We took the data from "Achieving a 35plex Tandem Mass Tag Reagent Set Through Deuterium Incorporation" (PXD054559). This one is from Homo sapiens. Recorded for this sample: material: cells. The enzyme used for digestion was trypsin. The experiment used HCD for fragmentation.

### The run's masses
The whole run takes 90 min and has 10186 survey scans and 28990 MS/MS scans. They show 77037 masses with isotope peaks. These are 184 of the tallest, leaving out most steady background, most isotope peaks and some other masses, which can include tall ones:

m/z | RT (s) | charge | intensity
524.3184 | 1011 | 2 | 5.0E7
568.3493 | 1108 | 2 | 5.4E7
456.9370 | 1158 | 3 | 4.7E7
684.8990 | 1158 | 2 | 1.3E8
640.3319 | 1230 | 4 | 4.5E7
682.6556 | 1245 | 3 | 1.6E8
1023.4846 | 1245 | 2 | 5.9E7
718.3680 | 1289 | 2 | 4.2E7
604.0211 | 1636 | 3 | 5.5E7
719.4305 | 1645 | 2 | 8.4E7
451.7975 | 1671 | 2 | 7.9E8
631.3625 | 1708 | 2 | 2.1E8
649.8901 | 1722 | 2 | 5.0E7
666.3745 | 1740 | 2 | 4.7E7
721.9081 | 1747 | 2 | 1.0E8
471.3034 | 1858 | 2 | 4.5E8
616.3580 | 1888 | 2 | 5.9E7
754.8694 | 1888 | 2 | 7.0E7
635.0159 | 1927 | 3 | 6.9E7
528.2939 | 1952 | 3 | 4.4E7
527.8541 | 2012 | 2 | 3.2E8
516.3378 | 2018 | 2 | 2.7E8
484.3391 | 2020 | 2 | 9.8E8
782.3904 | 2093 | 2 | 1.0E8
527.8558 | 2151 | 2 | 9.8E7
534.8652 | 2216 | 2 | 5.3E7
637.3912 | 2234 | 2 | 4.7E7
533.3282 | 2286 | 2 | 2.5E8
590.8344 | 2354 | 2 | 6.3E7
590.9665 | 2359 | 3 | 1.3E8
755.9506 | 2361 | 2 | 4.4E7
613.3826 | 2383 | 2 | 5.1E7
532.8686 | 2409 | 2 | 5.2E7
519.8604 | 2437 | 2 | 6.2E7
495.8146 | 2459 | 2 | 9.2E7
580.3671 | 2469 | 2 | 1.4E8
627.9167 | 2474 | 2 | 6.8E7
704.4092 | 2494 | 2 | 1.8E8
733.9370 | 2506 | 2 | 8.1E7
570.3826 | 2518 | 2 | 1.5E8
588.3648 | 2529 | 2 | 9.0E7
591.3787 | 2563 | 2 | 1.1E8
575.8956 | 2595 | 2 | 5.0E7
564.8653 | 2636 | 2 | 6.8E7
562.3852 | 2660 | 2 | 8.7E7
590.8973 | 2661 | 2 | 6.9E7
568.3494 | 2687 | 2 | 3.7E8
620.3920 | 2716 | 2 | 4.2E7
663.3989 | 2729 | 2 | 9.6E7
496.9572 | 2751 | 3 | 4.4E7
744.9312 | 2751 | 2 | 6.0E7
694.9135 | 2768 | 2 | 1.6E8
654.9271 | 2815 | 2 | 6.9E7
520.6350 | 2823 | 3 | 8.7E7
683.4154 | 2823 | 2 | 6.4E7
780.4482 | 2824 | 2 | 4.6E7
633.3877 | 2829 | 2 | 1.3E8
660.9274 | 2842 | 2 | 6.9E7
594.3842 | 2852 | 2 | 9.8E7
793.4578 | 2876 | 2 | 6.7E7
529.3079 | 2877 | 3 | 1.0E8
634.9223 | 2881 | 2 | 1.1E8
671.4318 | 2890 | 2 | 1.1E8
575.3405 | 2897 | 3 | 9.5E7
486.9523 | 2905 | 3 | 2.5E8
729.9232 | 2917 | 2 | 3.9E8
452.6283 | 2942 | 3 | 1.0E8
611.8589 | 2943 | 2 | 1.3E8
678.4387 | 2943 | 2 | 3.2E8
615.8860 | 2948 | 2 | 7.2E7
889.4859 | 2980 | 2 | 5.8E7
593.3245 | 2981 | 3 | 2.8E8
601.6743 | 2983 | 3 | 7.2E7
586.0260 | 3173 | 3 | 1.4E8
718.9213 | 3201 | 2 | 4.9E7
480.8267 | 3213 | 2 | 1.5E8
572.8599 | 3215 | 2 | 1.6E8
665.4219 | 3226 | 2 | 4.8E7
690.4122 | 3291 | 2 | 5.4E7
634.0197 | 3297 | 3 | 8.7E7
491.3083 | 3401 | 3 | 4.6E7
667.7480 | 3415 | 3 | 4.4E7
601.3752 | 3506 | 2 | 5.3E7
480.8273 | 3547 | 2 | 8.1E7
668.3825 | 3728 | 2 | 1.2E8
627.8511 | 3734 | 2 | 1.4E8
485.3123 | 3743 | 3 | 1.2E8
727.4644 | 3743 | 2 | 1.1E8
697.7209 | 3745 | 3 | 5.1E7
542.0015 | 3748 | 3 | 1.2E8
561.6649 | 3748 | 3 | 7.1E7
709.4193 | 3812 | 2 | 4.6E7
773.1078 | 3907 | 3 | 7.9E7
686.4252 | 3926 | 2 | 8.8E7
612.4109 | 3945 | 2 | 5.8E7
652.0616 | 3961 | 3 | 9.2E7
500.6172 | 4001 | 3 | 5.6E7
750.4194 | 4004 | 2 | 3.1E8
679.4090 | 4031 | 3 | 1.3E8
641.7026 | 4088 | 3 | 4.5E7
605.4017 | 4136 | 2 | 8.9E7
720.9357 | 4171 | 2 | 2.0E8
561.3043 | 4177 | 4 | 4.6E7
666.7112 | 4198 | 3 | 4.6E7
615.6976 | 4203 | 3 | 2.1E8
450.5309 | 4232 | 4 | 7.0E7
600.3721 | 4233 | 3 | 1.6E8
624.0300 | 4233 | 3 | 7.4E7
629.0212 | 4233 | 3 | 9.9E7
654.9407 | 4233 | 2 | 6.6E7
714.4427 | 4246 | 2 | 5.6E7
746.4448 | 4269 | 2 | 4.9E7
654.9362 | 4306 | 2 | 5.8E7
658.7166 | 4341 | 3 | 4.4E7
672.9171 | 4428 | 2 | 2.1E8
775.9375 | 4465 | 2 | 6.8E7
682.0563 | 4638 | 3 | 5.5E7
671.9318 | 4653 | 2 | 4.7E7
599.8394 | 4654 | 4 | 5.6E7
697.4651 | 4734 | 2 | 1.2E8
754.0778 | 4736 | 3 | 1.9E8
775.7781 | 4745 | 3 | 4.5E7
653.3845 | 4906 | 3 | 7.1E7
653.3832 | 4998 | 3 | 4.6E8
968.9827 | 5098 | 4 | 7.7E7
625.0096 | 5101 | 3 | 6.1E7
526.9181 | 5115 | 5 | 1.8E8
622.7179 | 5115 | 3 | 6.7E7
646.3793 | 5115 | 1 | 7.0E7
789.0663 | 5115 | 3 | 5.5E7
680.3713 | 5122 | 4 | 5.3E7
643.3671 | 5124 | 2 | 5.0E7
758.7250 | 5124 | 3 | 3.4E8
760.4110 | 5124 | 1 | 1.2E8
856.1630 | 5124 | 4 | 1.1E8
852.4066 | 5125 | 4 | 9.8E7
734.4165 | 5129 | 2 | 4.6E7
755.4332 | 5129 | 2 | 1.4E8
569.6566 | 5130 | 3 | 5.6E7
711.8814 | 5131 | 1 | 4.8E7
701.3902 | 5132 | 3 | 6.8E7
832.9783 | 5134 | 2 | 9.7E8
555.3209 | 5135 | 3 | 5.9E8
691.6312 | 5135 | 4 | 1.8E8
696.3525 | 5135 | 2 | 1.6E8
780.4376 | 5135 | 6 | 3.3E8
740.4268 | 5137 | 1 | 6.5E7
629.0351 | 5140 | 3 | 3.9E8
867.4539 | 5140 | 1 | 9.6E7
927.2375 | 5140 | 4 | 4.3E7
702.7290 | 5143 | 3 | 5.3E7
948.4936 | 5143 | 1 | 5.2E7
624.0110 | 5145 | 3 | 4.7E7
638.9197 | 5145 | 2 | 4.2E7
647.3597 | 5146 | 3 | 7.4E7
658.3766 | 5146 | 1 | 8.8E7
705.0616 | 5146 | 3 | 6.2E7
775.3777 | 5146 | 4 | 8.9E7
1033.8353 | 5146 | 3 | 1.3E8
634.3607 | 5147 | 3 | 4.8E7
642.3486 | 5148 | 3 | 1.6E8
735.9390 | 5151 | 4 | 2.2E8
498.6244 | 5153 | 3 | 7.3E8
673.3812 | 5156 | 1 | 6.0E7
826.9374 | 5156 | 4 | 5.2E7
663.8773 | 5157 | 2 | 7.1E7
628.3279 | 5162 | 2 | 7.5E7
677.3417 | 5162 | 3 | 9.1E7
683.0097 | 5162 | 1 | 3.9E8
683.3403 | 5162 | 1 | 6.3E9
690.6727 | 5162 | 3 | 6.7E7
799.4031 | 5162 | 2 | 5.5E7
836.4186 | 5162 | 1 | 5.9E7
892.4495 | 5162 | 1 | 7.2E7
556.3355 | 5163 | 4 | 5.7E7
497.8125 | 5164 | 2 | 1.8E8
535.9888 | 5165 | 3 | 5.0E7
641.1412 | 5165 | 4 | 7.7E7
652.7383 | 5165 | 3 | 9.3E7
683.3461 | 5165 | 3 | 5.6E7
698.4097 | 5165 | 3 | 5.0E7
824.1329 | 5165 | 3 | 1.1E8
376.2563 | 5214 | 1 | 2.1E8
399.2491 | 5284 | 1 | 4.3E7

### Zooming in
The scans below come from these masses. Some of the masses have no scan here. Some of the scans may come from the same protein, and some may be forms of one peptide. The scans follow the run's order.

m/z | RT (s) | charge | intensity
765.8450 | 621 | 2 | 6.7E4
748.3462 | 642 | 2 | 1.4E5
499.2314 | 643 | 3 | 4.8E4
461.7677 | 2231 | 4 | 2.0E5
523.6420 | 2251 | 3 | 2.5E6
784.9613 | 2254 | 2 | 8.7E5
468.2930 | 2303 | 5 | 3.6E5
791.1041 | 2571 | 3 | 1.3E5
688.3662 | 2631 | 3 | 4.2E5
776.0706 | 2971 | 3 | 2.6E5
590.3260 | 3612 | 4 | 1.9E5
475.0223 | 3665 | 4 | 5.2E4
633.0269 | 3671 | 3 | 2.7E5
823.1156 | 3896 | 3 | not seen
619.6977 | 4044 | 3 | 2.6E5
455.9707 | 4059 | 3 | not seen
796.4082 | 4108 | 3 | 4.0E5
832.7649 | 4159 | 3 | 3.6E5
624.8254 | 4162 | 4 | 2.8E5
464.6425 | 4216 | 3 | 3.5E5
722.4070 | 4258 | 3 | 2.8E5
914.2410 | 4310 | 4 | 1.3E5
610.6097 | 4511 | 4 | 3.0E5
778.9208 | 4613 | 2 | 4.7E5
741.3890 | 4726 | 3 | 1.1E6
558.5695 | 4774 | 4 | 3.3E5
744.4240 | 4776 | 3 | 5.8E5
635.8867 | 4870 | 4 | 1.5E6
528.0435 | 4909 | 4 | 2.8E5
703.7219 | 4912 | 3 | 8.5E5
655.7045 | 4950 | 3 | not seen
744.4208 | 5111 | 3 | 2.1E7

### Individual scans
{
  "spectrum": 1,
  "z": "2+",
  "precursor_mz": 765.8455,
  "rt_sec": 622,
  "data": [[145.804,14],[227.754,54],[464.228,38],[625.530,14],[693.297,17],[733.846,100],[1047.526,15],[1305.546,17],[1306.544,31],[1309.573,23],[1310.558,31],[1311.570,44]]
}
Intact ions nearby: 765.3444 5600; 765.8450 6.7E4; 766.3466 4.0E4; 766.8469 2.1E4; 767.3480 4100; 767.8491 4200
First choice: unidentified

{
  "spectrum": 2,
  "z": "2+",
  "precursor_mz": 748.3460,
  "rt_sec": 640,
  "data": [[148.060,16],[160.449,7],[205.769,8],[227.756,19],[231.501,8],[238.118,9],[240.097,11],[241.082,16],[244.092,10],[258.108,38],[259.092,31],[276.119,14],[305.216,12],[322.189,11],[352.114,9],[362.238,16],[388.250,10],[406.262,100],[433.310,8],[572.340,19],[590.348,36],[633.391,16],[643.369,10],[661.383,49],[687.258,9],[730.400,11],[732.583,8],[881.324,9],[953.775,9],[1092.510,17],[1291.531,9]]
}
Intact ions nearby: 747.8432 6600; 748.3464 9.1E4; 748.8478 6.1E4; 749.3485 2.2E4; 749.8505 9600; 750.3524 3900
First choice: [TMTpro]-TPSASNDDQQE - 0.99
From: Small glutamine-rich tetratricopeptide repeat-containing protein alpha (SGTA, O43765)
Fragment ions:
m/z 148.06: y1
m/z 244.09: int DQ
m/z 258.11: y2-H2O
m/z 259.09: y2-NH3
m/z 276.12: y2
m/z 305.22: cleaved tag
m/z 406.26: b1
m/z 572.34: b3-H2O
m/z 590.35: b3
m/z 633.39: a4
m/z 643.37: b4-H2O
m/z 661.38: b4
m/z 730.40: b5-H2O
m/z 1092.51: b8

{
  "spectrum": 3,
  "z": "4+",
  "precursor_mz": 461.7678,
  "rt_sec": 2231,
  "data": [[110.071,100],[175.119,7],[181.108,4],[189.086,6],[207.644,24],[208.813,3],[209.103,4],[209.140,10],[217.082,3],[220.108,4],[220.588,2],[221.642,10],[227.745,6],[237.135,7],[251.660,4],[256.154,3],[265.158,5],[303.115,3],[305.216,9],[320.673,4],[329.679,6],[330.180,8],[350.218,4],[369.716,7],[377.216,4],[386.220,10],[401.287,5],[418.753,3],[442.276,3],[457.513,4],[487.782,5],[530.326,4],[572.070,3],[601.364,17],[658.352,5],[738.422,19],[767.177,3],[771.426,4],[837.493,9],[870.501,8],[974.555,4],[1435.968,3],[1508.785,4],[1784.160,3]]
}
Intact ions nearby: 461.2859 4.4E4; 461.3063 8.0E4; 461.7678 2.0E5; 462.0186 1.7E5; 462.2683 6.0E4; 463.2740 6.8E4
First choice: [TMTpro]-HSELVHVHAELLR - 0.99
From: Huntingtin-interacting protein 1-related protein (HIP1R, O75146)
Fragment ions:
m/z 110.07: H immonium
m/z 175.12: y1
m/z 181.11: int HA-CO
m/z 189.09: int SE-CO
m/z 209.10: int HA
m/z 209.14: int VH-CO
m/z 217.08: int SE
m/z 221.64: b1++
m/z 237.14: int VH
m/z 256.15: b2-H2O++
m/z 265.16: b2++
m/z 305.22: cleaved tag
m/z 320.67: b3-H2O++
m/z 329.68: b3++
m/z 350.22: int LVH
m/z 369.72: y6++
m/z 377.22: b4-H2O++
m/z 386.22: b4++
m/z 401.29: y3
m/z 442.28: b1
m/z 457.51: precursor-NH3++++
m/z 487.78: y8++
m/z 530.33: y4
m/z 601.36: y5
m/z 658.35: b3
m/z 738.42: y6
m/z 771.43: b4
m/z 837.49: y7
m/z 870.50: b5
m/z 974.56: y8

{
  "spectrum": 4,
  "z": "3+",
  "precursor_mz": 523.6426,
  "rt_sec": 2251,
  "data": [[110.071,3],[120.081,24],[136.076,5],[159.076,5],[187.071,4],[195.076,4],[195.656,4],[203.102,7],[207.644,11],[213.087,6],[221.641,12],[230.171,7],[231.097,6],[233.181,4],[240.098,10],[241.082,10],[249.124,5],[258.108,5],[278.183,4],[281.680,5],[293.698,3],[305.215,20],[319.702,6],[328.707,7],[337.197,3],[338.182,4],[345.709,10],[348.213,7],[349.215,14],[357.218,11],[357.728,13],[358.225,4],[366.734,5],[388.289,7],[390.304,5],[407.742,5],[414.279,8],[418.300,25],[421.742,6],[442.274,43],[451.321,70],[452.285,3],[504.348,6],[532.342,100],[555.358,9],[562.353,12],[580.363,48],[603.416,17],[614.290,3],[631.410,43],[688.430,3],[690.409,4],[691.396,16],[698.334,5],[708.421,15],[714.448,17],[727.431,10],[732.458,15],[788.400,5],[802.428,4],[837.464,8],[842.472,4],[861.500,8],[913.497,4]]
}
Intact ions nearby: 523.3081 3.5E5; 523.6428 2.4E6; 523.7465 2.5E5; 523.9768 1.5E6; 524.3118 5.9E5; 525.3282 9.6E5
First choice: [TMTpro]-LNVTEQEK[TMTpro] - 0.99
From: Alpha-enolase (ENO1, P06733)
Fragment ions:
m/z 203.10: int TE-CO
m/z 213.09: int TE-H2O
m/z 231.10: int TE
m/z 240.10: int EQ-H2O
m/z 258.11: int EQ
m/z 281.68: y2-H2O++
m/z 305.22: cleaved tag
m/z 345.71: y3-H2O++
m/z 390.30: a1
m/z 418.30: b1
m/z 451.32: y1
m/z 504.35: a2
m/z 532.34: b2
m/z 562.35: y2-H2O
m/z 580.36: y2
m/z 603.42: a3
m/z 631.41: b3
m/z 690.41: y3-H2O
m/z 691.40: y3-NH3
m/z 708.42: y3
m/z 714.45: b4-H2O
m/z 732.46: b4
m/z 837.46: y4
m/z 861.50: b5

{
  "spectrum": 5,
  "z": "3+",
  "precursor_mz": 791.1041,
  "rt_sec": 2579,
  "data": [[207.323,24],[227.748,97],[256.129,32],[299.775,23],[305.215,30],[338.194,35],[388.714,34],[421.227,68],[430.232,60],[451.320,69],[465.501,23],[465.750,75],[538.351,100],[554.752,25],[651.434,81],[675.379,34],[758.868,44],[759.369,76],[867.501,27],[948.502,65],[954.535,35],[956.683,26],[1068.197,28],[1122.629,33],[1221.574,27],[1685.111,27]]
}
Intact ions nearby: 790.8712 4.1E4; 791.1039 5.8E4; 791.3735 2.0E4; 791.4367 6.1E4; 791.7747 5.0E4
First choice: [TMTpro]-QNQTTAISTPASSEISK[TMTpro] - 0.99
From: E3 SUMO-protein ligase RanBP2 (RANBP2, P49792)
Fragment ions:
m/z 256.13: int PAS
m/z 305.22: cleaved tag
m/z 451.32: y1
m/z 538.35: y2
m/z 651.43: y3
m/z 675.38: b3
m/z 867.50: y5
m/z 948.50: b6
m/z 954.54: y6
m/z 1122.63: y8

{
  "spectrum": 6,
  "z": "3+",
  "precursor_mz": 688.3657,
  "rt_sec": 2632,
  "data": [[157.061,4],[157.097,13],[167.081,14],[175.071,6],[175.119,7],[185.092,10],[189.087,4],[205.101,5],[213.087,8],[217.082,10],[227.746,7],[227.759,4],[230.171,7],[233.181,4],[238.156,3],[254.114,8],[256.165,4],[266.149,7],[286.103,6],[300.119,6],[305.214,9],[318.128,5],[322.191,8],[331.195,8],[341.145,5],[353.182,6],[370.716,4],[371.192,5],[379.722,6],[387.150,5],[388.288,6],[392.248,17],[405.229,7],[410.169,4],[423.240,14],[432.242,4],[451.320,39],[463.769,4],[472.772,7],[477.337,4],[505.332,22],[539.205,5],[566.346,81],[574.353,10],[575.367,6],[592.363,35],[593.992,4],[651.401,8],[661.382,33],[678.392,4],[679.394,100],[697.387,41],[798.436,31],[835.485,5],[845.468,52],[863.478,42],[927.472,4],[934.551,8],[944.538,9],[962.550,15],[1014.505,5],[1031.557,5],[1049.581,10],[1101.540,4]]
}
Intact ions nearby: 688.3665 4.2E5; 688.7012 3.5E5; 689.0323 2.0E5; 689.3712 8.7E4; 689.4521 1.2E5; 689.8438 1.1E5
First choice: [TMTpro]-SISSPSVSSETMDK[TMTpro] - 0.99
From: E3 SUMO-protein ligase RanBP2 (RANBP2, P49792)
Fragment ions:
m/z 157.06: int SS-H2O
m/z 157.10: int SP-CO
m/z 167.08: int SP-H2O
m/z 175.07: int SS
m/z 185.09: int SP
m/z 189.09: int SE-CO
m/z 217.08: int SE
m/z 300.12: int SET-H2O
m/z 305.21: cleaved tag
m/z 318.13: int SET
m/z 371.19: int SPSV
m/z 392.25: b1
m/z 451.32: y1
m/z 477.34: a2
m/z 505.33: b2
m/z 566.35: y2
m/z 574.35: b3-H2O
m/z 592.36: b3
m/z 651.40: a4
m/z 661.38: b4-H2O
m/z 679.39: b4
m/z 697.39: y3
m/z 798.44: y4
m/z 835.49: a6
m/z 845.47: b6-H2O
m/z 863.48: b6
m/z 927.47: y5
m/z 934.55: a7
m/z 944.54: b7-H2O
m/z 962.55: b7
m/z 1014.51: y6
m/z 1049.58: b8
m/z 1101.54: y7

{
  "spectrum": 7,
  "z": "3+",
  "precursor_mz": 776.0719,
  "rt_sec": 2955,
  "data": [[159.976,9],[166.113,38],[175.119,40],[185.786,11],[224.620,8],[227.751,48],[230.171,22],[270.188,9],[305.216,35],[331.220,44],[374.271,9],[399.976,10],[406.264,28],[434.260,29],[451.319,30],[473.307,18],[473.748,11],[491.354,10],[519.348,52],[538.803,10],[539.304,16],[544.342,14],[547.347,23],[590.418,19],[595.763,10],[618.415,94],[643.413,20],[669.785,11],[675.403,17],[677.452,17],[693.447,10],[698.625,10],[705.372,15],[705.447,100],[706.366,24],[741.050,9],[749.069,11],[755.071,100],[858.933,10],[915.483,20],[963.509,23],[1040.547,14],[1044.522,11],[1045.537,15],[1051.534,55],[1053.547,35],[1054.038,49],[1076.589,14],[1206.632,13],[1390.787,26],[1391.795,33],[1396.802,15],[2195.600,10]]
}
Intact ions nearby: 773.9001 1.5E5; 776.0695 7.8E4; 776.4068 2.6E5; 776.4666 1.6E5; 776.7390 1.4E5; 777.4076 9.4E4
First choice: [TMTpro]-EIQSSNLETAM[Oxidation]SVIGDRR - 0.90
From: Huntingtin-interacting protein K (HYPK, Q9NX55)
Fragment ions:
m/z 166.11: y2++
m/z 175.12: y1
m/z 305.22: cleaved tag
m/z 331.22: y2
m/z 406.26: a1
m/z 434.26: b1
m/z 519.35: a2
m/z 547.35: b2
m/z 675.40: b3
m/z 963.51: b6
m/z 1076.59: b7

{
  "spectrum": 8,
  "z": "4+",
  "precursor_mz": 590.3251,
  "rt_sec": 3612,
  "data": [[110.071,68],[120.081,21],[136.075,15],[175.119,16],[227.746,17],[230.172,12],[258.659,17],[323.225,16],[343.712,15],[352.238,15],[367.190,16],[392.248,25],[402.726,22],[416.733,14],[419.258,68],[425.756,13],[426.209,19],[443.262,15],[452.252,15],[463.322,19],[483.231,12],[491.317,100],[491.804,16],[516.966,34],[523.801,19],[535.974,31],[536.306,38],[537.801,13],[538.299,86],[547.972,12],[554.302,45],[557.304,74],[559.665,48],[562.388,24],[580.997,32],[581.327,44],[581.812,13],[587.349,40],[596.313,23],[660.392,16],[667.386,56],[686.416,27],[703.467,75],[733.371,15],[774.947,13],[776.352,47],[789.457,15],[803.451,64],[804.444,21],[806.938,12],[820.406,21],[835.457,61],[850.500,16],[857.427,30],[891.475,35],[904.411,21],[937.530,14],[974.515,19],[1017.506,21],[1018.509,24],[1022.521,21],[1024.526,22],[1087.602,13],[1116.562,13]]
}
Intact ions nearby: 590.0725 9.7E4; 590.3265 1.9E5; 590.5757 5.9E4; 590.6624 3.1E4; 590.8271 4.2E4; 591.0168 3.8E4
First choice: [TMTpro]-NPAVQAGSIVVLQGGEETQR isolated at M+1 - 0.90
From: Xaa-Pro dipeptidase (PEPD, P12955)
Fragment ions:
m/z 175.12: y1
m/z 419.26: b1
m/z 587.35: b3
m/z 686.42: b4
m/z 776.35: y7
m/z 904.41: y8
m/z 1017.51: y9
m/z 1018.51: y9 M+1
m/z 1116.56: y10

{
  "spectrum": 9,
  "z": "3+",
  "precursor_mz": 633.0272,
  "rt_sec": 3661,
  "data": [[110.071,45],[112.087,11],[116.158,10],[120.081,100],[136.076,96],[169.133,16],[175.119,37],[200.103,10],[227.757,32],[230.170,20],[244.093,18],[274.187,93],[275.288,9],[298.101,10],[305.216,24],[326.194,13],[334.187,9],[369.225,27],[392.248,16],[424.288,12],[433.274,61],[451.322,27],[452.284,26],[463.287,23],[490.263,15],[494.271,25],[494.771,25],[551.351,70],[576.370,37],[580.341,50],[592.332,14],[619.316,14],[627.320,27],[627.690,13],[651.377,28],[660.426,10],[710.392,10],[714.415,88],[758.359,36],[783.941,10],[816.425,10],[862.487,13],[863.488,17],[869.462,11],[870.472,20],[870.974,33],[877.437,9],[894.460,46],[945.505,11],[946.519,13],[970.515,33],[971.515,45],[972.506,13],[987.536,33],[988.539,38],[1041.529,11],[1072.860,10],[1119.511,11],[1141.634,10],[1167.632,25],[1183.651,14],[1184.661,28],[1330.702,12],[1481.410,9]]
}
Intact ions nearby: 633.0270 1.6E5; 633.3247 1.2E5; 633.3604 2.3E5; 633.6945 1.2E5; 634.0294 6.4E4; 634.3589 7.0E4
First choice: [TMTpro]-FVYPVPYTTRPPR - 0.99
From: 55 kDa erythrocyte membrane protein (MPP1, Q00013)
Fragment ions:
m/z 112.09: R-NH3 immonium
m/z 120.08: F immonium
m/z 136.08: Y immonium
m/z 175.12: y1
m/z 305.22: cleaved tag
m/z 369.23: y3
m/z 424.29: a1
m/z 452.28: b1
m/z 494.27: y8++
m/z 494.77: y8++ M+1
m/z 551.35: b2
m/z 592.33: y10++
m/z 619.32: int PYTTR
m/z 710.39: y6-NH3
m/z 714.42: b3
m/z 970.52: y8-NH3
m/z 987.54: y8
m/z 988.54: y8 M+1
m/z 1183.65: y10
Probable second peptide in the scan: [TMTpro]-QFAQDFVMHTDVR (3+), giving y2 274.19, y4 490.26, b2 580.34, y5 627.32, b3 651.38, y6 758.36, b5 894.46, b6 1041.53

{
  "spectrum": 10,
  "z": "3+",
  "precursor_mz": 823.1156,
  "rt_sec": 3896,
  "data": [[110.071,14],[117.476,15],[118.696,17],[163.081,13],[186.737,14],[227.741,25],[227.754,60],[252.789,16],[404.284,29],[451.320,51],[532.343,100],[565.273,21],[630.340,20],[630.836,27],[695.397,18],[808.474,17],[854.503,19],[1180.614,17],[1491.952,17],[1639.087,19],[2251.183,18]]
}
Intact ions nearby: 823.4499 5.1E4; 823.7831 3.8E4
First choice: [TMTpro]-VQPPQQNYSLAELDEK[TMTpro] - 0.90
From: MAP3K12-binding inhibitory protein 1 (MBIP, Q9NS73)
Fragment ions:
m/z 404.28: b1
m/z 451.32: y1
m/z 532.34: b2
m/z 565.27: int PPQQN
m/z 695.40: y3
m/z 808.47: y4
m/z 854.50: b5

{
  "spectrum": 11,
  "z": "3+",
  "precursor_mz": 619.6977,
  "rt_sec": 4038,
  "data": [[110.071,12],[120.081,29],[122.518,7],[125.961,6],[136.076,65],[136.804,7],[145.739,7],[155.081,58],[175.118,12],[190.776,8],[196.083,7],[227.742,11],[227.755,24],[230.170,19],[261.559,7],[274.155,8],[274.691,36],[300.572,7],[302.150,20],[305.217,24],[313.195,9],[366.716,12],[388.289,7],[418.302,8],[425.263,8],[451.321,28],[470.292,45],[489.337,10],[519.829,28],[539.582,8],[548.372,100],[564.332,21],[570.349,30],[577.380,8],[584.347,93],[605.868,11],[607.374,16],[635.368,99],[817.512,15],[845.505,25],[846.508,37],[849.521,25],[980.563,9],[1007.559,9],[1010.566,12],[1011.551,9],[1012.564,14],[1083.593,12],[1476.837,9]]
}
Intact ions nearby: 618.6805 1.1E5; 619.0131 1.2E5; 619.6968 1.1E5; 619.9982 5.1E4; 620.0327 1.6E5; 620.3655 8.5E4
First choice: [TMTpro]-TTGAPIYPGFPK[TMTpro] - 0.99
From: E3 ubiquitin-protein ligase RNF8 (RNF8, O76064)
Fragment ions:
m/z 120.08: F immonium
m/z 136.08: Y immonium
m/z 155.08: int PG
m/z 274.69: y2++
m/z 302.15: int PGF
m/z 425.26: y5++
m/z 451.32: y1
m/z 548.37: y2
m/z 564.33: b3
m/z 607.37: a4
m/z 635.37: b4
m/z 817.51: a6
m/z 845.51: b6
m/z 849.52: y5
m/z 1012.56: y6

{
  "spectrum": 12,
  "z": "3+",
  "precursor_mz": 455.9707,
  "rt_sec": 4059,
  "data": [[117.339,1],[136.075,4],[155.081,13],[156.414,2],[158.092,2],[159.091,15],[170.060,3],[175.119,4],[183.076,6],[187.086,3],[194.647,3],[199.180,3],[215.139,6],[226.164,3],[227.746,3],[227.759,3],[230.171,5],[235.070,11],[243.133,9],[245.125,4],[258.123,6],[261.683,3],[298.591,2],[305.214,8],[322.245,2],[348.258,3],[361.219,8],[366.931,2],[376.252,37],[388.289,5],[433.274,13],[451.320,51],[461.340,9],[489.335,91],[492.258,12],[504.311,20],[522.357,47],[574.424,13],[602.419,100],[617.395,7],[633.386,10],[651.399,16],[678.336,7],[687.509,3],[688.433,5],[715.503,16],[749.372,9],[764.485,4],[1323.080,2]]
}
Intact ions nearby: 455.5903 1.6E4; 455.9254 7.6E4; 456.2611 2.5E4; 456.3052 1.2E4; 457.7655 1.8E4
First choice: [TMTpro]-ALLLEAK[TMTpro] - 0.99
From: Probable ATP-dependent RNA helicase DDX41 (DDX41, Q9UJV9)
Fragment ions:
m/z 215.14: int LE-CO
m/z 226.16: y1++
m/z 243.13: int LE
m/z 261.68: y2++
m/z 305.21: cleaved tag
m/z 348.26: a1
m/z 376.25: b1
m/z 451.32: y1
m/z 461.34: a2
m/z 489.34: b2
m/z 522.36: y2
m/z 574.42: a3
m/z 602.42: b3
m/z 633.39: y3-H2O
m/z 651.40: y3
m/z 687.51: a4
m/z 715.50: b4
m/z 764.49: y4

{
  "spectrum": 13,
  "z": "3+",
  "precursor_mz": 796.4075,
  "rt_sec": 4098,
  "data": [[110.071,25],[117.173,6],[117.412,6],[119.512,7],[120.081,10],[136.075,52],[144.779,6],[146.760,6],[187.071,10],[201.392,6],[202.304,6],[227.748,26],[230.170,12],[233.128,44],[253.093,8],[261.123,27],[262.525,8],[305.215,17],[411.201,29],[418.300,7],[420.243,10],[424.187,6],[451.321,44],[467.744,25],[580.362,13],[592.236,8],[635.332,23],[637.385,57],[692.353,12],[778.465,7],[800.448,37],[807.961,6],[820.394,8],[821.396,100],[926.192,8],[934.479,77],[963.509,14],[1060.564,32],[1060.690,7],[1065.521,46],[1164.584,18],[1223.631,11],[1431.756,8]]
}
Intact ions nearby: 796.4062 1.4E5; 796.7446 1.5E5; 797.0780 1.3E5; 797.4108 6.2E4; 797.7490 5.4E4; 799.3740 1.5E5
First choice: [TMTpro]-DSQGELMVYPYYGEK[TMTpro] - 0.99
From: Neurogenic locus notch homolog protein 2 (NOTCH2, Q04721)
Fragment ions:
m/z 136.08: Y immonium
m/z 187.07: int GE
m/z 233.13: int YP-CO
m/z 261.12: int YP
m/z 305.22: cleaved tag
m/z 420.24: b1
m/z 424.19: int YPY
m/z 451.32: y1
m/z 580.36: y2
m/z 635.33: b3
m/z 637.39: y3
m/z 692.35: b4
m/z 800.45: y4
m/z 821.40: b5
m/z 934.48: b6
m/z 963.51: y5
m/z 1060.56: y6
m/z 1065.52: b7
m/z 1164.58: b8
m/z 1223.63: y7

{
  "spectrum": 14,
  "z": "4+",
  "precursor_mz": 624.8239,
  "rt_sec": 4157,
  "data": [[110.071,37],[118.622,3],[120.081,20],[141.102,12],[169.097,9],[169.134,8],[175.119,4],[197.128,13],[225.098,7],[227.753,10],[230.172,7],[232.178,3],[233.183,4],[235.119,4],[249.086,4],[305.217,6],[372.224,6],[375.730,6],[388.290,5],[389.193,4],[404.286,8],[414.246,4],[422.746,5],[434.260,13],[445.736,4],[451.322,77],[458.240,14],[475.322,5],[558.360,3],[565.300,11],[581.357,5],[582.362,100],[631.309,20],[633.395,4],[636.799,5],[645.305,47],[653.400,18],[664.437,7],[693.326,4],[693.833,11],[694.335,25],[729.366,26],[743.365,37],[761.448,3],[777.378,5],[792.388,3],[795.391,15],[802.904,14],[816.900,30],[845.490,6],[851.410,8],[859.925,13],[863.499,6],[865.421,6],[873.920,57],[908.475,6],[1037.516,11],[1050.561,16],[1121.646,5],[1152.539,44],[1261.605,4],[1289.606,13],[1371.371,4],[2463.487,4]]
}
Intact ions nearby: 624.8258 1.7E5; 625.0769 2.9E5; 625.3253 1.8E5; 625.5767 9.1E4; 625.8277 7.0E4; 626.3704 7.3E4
First choice: [TMTpro]-EMETLEDHPVFNPAMK[TMTpro] - 0.99
From: ATP-dependent RNA helicase DHX29 (DHX29, Q7Z478)
Fragment ions:
m/z 110.07: H immonium
m/z 120.08: F immonium
m/z 141.10: int PA-CO
m/z 169.10: int PA
m/z 169.13: int PV-CO
m/z 197.13: int PV
m/z 235.12: int HP
m/z 305.22: cleaved tag
m/z 375.73: y4++
m/z 434.26: b1
m/z 451.32: y1
m/z 458.24: int PVFN
m/z 565.30: b2
m/z 582.36: y2
m/z 645.31: b8++
m/z 653.40: y3
m/z 693.83: b9++
m/z 743.37: b10++
m/z 777.38: b4-H2O
m/z 795.39: b4
m/z 816.90: b11++
m/z 873.92: b12++
m/z 908.48: b5
m/z 1037.52: b6
m/z 1152.54: b7
m/z 1261.61: a8
m/z 1289.61: b8

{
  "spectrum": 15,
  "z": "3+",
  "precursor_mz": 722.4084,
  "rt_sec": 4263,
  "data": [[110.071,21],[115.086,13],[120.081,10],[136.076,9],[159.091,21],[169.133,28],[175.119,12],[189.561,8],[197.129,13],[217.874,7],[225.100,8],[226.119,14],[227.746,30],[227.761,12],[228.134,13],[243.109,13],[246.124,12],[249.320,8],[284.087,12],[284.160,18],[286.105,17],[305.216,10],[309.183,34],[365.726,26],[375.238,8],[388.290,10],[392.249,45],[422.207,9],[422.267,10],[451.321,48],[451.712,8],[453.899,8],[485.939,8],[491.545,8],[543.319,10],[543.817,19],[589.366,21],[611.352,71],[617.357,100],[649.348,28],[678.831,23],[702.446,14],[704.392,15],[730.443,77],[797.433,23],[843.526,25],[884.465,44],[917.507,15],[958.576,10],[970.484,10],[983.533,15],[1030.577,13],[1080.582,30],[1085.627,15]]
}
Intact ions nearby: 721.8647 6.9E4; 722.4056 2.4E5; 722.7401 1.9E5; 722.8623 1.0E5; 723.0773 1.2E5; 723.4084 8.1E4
First choice: [TMTpro]-SPQLLNQPVSWC[Carbamidomethyl]K[TMTpro] - 0.99
From: DNA polymerase alpha catalytic subunit (POLA1, P09884)
Fragment ions:
m/z 159.09: W immonium
m/z 169.13: int PV-CO
m/z 197.13: int PV
m/z 226.12: int PQ
m/z 228.13: int LN
m/z 243.11: int NQ
m/z 284.16: int PVS
m/z 305.22: cleaved tag
m/z 392.25: b1
m/z 451.32: y1
m/z 589.37: a3
m/z 611.35: y2
m/z 617.36: b3
m/z 702.45: a4
m/z 730.44: b4
m/z 797.43: y3
m/z 843.53: b5
m/z 884.47: y4
m/z 983.53: y5
m/z 1080.58: y6
m/z 1085.63: b7

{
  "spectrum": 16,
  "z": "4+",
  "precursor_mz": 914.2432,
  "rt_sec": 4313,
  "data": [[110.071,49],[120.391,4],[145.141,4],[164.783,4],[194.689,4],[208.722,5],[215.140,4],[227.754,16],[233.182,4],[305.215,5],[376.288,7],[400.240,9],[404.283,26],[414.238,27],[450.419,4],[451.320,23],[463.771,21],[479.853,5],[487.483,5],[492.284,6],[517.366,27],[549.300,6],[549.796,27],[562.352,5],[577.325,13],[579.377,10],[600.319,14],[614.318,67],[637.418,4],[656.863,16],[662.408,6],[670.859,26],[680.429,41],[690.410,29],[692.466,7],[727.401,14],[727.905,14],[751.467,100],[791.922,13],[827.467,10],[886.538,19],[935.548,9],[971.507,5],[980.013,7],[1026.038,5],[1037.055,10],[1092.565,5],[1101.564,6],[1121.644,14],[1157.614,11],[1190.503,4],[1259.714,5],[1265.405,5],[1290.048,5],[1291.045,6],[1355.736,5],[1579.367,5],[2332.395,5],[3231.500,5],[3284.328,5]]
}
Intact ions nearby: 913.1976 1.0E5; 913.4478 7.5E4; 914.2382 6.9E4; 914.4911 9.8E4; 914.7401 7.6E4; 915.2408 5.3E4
First choice: [TMTpro]-QGSLHVGDEILEINGTNVTNHSVDQLQK[TMTpro] - 0.99
From: 55 kDa erythrocyte membrane protein (MPP1, Q00013)
Fragment ions:
m/z 110.07: H immonium
m/z 305.22: cleaved tag
m/z 414.24: b5++
m/z 451.32: y1
m/z 463.77: b6++
m/z 492.28: b7++
m/z 549.80: b8++
m/z 562.35: y2-NH3
m/z 577.33: b3
m/z 579.38: y2
m/z 614.32: b9++
m/z 670.86: b10++
m/z 690.41: b4
m/z 692.47: y3
m/z 727.40: b11++
m/z 727.91: b11++ M+1
m/z 791.92: b12++
m/z 827.47: b5
m/z 935.55: y5
m/z 971.51: y15-NH3++
m/z 980.01: y15++
m/z 1092.57: y17-NH3++
m/z 1121.64: y7
m/z 1157.61: y18++

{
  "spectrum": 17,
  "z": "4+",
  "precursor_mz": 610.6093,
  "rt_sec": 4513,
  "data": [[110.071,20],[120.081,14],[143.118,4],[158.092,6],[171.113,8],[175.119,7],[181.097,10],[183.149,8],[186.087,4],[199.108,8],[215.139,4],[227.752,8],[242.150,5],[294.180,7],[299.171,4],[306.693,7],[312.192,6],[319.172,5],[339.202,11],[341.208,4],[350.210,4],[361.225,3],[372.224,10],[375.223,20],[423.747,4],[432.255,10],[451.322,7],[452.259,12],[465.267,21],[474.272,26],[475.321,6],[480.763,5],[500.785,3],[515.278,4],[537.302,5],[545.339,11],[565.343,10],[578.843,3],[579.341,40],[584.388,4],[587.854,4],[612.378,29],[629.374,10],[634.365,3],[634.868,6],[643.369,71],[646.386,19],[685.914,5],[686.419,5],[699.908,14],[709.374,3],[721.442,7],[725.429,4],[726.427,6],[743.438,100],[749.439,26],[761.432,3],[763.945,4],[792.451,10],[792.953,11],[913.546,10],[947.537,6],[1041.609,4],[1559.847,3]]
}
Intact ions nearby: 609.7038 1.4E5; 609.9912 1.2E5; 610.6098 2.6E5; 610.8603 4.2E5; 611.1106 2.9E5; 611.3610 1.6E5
First choice: [TMTpro]-GIHHPTPIQIQGIPTILSGR - 0.99
From: Probable ATP-dependent RNA helicase DDX41 (DDX41, Q9UJV9)
Fragment ions:
m/z 110.07: H immonium
m/z 143.12: int GI-CO
m/z 158.09: y1-NH3
m/z 171.11: int GI
m/z 175.12: y1
m/z 181.10: int PT-H2O
m/z 186.09: int QG
m/z 199.11: int PT
m/z 215.14: int TI
m/z 242.15: int IQ
m/z 294.18: int TPI-H2O
m/z 299.17: int IQG
m/z 306.69: b3++
m/z 312.19: int TPI
m/z 319.17: y3
m/z 339.20: int PIQ
m/z 372.22: y7++
m/z 375.22: b4++
m/z 423.75: b5++
m/z 432.26: y4
m/z 465.27: b6-H2O++
m/z 474.27: b6++
m/z 475.32: b2
m/z 537.30: int PTPIQ
m/z 545.34: y5
m/z 579.34: b8++
m/z 584.39: a3
m/z 612.38: b3
m/z 634.37: b9-H2O++
m/z 643.37: b9++
m/z 646.39: y6
m/z 699.91: b10++
m/z 721.44: a4
m/z 725.43: y7-H2O
m/z 743.44: y7
m/z 749.44: b4
m/z 763.95: b11++
m/z 792.45: b12++
m/z 792.95: b12++ M+1
m/z 913.55: y9
m/z 947.54: b6
m/z 1041.61: y10

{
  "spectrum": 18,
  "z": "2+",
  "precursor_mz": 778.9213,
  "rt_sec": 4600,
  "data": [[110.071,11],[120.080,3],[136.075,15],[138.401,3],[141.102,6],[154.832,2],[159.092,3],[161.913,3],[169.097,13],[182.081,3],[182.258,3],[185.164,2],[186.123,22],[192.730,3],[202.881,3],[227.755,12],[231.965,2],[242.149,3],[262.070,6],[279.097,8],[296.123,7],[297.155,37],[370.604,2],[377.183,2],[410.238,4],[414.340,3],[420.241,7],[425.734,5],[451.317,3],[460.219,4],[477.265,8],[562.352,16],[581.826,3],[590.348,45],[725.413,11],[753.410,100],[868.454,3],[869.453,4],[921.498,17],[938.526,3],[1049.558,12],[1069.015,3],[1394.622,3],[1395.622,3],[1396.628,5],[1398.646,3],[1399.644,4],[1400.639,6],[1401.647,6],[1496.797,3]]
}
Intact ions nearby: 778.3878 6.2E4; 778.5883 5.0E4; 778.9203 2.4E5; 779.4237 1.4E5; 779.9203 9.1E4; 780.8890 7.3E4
First choice: [TMTpro]-DGIYPAQLVNY - 0.99
From: Huntingtin-interacting protein 1-related protein (HIP1R, O75146)
Fragment ions:
m/z 136.08: Y immonium
m/z 141.10: int PA-CO
m/z 169.10: int PA
m/z 182.08: y1
m/z 242.15: int QL
m/z 279.10: y2-NH3
m/z 296.12: y2
m/z 297.16: int PAQ
m/z 377.18: y3-H2O
m/z 410.24: int PAQL
m/z 420.24: b1
m/z 460.22: int YPAQ
m/z 477.27: b2
m/z 562.35: a3
m/z 590.35: b3
m/z 725.41: a4
m/z 753.41: b4
m/z 921.50: b6
m/z 1049.56: b7

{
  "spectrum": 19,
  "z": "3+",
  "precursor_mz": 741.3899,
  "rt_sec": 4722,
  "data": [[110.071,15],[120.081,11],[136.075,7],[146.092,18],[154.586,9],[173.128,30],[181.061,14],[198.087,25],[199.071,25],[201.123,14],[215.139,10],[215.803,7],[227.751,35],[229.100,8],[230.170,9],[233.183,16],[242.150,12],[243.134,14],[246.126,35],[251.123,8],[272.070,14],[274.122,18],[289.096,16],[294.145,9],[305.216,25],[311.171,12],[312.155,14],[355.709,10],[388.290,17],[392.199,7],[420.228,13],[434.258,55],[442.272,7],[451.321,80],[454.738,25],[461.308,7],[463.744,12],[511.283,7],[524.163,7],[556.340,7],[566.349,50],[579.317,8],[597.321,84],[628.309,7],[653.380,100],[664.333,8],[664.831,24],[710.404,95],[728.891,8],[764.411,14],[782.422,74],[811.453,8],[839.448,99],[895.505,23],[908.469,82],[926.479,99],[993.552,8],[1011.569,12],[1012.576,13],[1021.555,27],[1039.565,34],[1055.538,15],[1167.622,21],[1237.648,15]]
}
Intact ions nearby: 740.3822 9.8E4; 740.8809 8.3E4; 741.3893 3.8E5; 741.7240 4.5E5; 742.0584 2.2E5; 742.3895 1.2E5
First choice: [TMTpro]-EYLESLQC[Carbamidomethyl]LESDK[TMTpro] - 0.99
From: E3 SUMO-protein ligase RanBP2 (RANBP2, P49792) (or a close relative)
Fragment ions:
m/z 136.08: Y immonium
m/z 173.13: int SL-CO
m/z 201.12: int SL
m/z 215.14: int LE-CO
m/z 242.15: int LQ
m/z 243.13: int LE
m/z 246.13: int C[Carbamidomethyl]L-CO
m/z 274.12: int C[Carbamidomethyl]L
m/z 289.10: int QC[Carbamidomethyl]
m/z 305.22: cleaved tag
m/z 434.26: b1
m/z 451.32: y1
m/z 566.35: y2
m/z 597.32: b2
m/z 653.38: y3
m/z 710.40: b3
m/z 764.41: y4-H2O
m/z 782.42: y4
m/z 811.45: a4
m/z 839.45: b4
m/z 895.51: y5
m/z 908.47: b5-H2O
m/z 926.48: b5
m/z 1011.57: a6
m/z 1012.58: a6 M+1
m/z 1021.56: b6-H2O
m/z 1039.57: b6
m/z 1055.54: y6
m/z 1167.62: b7

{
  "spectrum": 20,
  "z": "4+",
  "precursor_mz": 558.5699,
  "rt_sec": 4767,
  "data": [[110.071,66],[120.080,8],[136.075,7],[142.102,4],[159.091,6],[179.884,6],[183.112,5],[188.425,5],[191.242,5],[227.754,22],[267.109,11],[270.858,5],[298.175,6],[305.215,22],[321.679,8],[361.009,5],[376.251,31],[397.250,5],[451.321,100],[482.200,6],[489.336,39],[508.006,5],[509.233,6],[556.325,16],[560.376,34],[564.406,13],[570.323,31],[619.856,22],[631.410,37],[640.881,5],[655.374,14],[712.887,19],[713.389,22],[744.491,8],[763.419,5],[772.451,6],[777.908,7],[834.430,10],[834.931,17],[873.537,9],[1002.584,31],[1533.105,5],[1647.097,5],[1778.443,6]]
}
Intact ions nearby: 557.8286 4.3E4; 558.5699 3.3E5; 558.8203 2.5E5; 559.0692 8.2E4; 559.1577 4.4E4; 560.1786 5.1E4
First choice: [TMTpro]-ALAALEEHVADENLK[TMTpro] - 0.99
From: Oxidoreductase-like domain-containing protein 1 (OXLD1, Q5BKU9)
Fragment ions:
m/z 110.07: H immonium
m/z 267.11: int EH
m/z 305.22: cleaved tag
m/z 376.25: b1
m/z 451.32: y1
m/z 489.34: b2
m/z 509.23: int LEEH
m/z 560.38: b3
m/z 564.41: y2
m/z 570.32: b8++
m/z 619.86: b9++
m/z 631.41: b4
m/z 655.37: b10++
m/z 712.89: b11++
m/z 713.39: b11++ M+1
m/z 744.49: b5
m/z 834.43: b13++
m/z 834.93: b13++ M+1
m/z 873.54: b6
m/z 1002.58: b7

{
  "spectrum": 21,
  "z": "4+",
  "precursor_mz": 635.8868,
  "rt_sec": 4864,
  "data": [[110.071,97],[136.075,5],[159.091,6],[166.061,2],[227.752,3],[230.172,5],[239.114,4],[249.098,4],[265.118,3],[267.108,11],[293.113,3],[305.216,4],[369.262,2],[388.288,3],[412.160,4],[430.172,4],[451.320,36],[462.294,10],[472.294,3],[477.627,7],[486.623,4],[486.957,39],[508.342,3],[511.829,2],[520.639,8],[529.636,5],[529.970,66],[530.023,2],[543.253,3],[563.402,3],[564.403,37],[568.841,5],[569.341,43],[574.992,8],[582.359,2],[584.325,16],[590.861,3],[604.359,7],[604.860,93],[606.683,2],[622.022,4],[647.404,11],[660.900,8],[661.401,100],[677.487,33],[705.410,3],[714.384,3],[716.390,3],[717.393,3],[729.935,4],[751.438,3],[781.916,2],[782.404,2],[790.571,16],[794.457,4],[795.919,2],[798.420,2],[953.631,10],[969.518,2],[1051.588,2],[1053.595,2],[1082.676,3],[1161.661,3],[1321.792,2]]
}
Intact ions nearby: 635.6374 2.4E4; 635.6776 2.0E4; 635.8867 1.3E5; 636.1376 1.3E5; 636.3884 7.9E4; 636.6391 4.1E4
First choice: [TMTpro]-K[TMTpro]ADVDAIHEYLLLK[TMTpro] - 0.99
From: Probable ATP-dependent RNA helicase DDX41 (DDX41, Q9UJV9)
Fragment ions:
m/z 110.07: H immonium
m/z 136.08: Y immonium
m/z 239.11: int HE-CO
m/z 249.10: int HE-H2O
m/z 265.12: int EY-CO
m/z 267.11: int HE
m/z 293.11: int EY
m/z 305.22: cleaved tag
m/z 369.26: b1++
m/z 412.16: int HEY-H2O
m/z 430.17: int HEY
m/z 451.32: y1
m/z 462.29: b3++
m/z 486.96: b8+++
m/z 511.83: b4++
m/z 529.97: b9+++
m/z 543.25: int IHEY
m/z 564.40: y2
m/z 569.34: b5++
m/z 584.33: b10+++
m/z 604.86: b6++
m/z 622.02: b11+++
m/z 661.40: b7++
m/z 677.49: y3
m/z 729.94: b8++
m/z 751.44: y10-NH3++
m/z 790.57: y4
m/z 794.46: b9++
m/z 953.63: y5
m/z 1082.68: y6
m/z 1321.79: b7

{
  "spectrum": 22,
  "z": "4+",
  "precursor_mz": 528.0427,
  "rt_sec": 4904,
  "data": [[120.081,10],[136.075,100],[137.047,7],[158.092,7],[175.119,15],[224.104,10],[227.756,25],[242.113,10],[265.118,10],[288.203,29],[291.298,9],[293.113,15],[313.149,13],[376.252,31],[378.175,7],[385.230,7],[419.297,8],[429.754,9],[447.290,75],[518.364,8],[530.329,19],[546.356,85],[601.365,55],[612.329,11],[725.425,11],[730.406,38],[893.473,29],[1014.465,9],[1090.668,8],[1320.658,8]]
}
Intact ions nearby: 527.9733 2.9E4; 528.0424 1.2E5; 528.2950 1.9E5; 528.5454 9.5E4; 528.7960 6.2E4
First choice: [TMTpro]-AAVPSGASTGIYEALELR - 0.99
From: Alpha-enolase (ENO1, P06733) (or a close relative)
Fragment ions:
m/z 136.08: Y immonium
m/z 158.09: y1-NH3
m/z 175.12: y1
m/z 224.10: int PSG-H2O
m/z 242.11: int PSG
m/z 265.12: int YE-CO
m/z 288.20: y2
m/z 293.11: int YE
m/z 313.15: int PSGA
m/z 376.25: b1
m/z 419.30: a2
m/z 447.29: b2
m/z 518.36: a3
m/z 530.33: y4
m/z 546.36: b3
m/z 601.37: y5
m/z 730.41: y6
m/z 893.47: y7

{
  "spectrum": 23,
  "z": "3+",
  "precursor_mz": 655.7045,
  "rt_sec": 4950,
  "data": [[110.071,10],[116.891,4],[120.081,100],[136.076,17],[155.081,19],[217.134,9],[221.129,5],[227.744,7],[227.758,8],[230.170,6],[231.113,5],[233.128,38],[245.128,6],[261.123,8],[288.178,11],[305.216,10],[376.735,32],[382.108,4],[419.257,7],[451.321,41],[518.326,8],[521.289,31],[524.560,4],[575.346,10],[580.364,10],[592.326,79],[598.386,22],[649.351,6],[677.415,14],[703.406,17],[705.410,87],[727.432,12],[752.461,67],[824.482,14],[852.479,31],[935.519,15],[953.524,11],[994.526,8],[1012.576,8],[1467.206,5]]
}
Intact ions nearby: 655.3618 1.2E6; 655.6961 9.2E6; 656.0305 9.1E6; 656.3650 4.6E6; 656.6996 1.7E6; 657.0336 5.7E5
First choice: [TMTpro]-TDAIFTPYPGFK[TMTpro] - 0.99
From: MAP3K12-binding inhibitory protein 1 (MBIP, Q9NS73)
Fragment ions:
m/z 120.08: F immonium
m/z 136.08: Y immonium
m/z 155.08: int PG
m/z 233.13: int PY-CO
m/z 261.12: int PY
m/z 305.22: cleaved tag
m/z 376.74: y4++
m/z 451.32: y1
m/z 521.29: b2
m/z 592.33: b3
m/z 598.39: y2
m/z 677.42: a4
m/z 705.41: b4
m/z 752.46: y4
m/z 824.48: a5
m/z 852.48: b5
m/z 935.52: b6-H2O
m/z 953.52: b6
m/z 1012.58: y6

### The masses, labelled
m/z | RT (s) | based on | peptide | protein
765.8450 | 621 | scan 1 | unassigned | -
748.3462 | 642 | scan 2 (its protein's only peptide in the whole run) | [TMTpro]-TPSASNDDQQE | SGTA (rests on one peptide)
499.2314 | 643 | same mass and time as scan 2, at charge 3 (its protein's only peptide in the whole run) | [TMTpro]-TPSASNDDQQE | SGTA (rests on one peptide)
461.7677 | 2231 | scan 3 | [TMTpro]-HSELVHVHAELLR | HIP1R
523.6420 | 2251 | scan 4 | [TMTpro]-LNVTEQEK[TMTpro] | ENO1
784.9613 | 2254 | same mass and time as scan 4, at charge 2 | [TMTpro]-LNVTEQEK[TMTpro] | ENO1
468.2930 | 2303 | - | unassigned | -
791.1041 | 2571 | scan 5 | [TMTpro]-QNQTTAISTPASSEISK[TMTpro] | RANBP2
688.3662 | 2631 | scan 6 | [TMTpro]-SISSPSVSSETMDK[TMTpro] | RANBP2
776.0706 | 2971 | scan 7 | [TMTpro]-EIQSSNLETAM[Oxidation]SVIGDRR | HYPK
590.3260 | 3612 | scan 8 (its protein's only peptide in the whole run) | [TMTpro]-NPAVQAGSIVVLQGGEETQR isolated at M+1 | PEPD (rests on one peptide)
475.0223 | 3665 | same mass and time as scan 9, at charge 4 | [TMTpro]-FVYPVPYTTRPPR | MPP1
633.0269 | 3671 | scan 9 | [TMTpro]-FVYPVPYTTRPPR | MPP1
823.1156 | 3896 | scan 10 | [TMTpro]-VQPPQQNYSLAELDEK[TMTpro] | MBIP
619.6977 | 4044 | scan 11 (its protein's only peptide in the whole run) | [TMTpro]-TTGAPIYPGFPK[TMTpro] | RNF8 (rests on one peptide)
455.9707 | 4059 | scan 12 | [TMTpro]-ALLLEAK[TMTpro] | DDX41
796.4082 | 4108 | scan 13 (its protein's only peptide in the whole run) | [TMTpro]-DSQGELMVYPYYGEK[TMTpro] | NOTCH2 (rests on one peptide)
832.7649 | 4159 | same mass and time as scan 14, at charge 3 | [TMTpro]-EMETLEDHPVFNPAMK[TMTpro] | DHX29
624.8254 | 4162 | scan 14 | [TMTpro]-EMETLEDHPVFNPAMK[TMTpro] | DHX29
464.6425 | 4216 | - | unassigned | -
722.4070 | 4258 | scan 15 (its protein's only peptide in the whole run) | [TMTpro]-SPQLLNQPVSWC[Carbamidomethyl]K[TMTpro] | POLA1 (rests on one peptide)
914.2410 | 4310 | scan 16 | [TMTpro]-QGSLHVGDEILEINGTNVTNHSVDQLQK[TMTpro] | MPP1
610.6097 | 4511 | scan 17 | [TMTpro]-GIHHPTPIQIQGIPTILSGR | DDX41
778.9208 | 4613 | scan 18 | [TMTpro]-DGIYPAQLVNY | HIP1R
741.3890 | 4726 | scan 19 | [TMTpro]-EYLESLQC[Carbamidomethyl]LESDK[TMTpro] | RANBP2 (or a close relative)
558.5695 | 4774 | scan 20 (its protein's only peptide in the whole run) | [TMTpro]-ALAALEEHVADENLK[TMTpro] | OXLD1 (rests on one peptide)
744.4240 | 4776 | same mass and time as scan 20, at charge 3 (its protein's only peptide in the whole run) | [TMTpro]-ALAALEEHVADENLK[TMTpro] | OXLD1 (rests on one peptide)
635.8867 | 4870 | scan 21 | [TMTpro]-K[TMTpro]ADVDAIHEYLLLK[TMTpro] | DDX41
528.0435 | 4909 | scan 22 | [TMTpro]-AAVPSGASTGIYEALELR | ENO1 (or a close relative)
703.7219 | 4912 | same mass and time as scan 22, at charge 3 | [TMTpro]-AAVPSGASTGIYEALELR | ENO1 (or a close relative)
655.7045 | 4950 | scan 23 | [TMTpro]-TDAIFTPYPGFK[TMTpro] | MBIP
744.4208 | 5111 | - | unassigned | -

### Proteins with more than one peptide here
- Scans 3 and 18: 2 peptides of Huntingtin-interacting protein 1-related protein (HIP1R, O75146). These scans cover residues 454-466 and 1058-1068 of its 1068 residues.
- Scans 4 and 22: 2 peptides of Alpha-enolase (ENO1, P06733). These scans cover residues 33-50 and 82-89 of its 434 residues. 1 of the peptides could also come from a close relative.
- Scans 5, 6 and 19: 3 peptides of E3 SUMO-protein ligase RanBP2 (RANBP2, P49792). These scans cover residues 213-225, 1753-1769 and 2802-2815 of its 3224 residues. 1 of the peptides could also come from a close relative.
- Scans 9 and 16: 2 peptides of 55 kDa erythrocyte membrane protein (MPP1, Q00013). These scans cover residues 108-135 and 310-322 of its 466 residues.
- Scans 10 and 23: 2 peptides of MAP3K12-binding inhibitory protein 1 (MBIP, Q9NS73). These scans cover residues 197-208 and 305-320 of its 344 residues.
- Scans 12, 17 and 21: 3 peptides of Probable ATP-dependent RNA helicase DDX41 (DDX41, Q9UJV9). These scans cover residues 200-219, 442-455 and 550-556 of its 622 residues.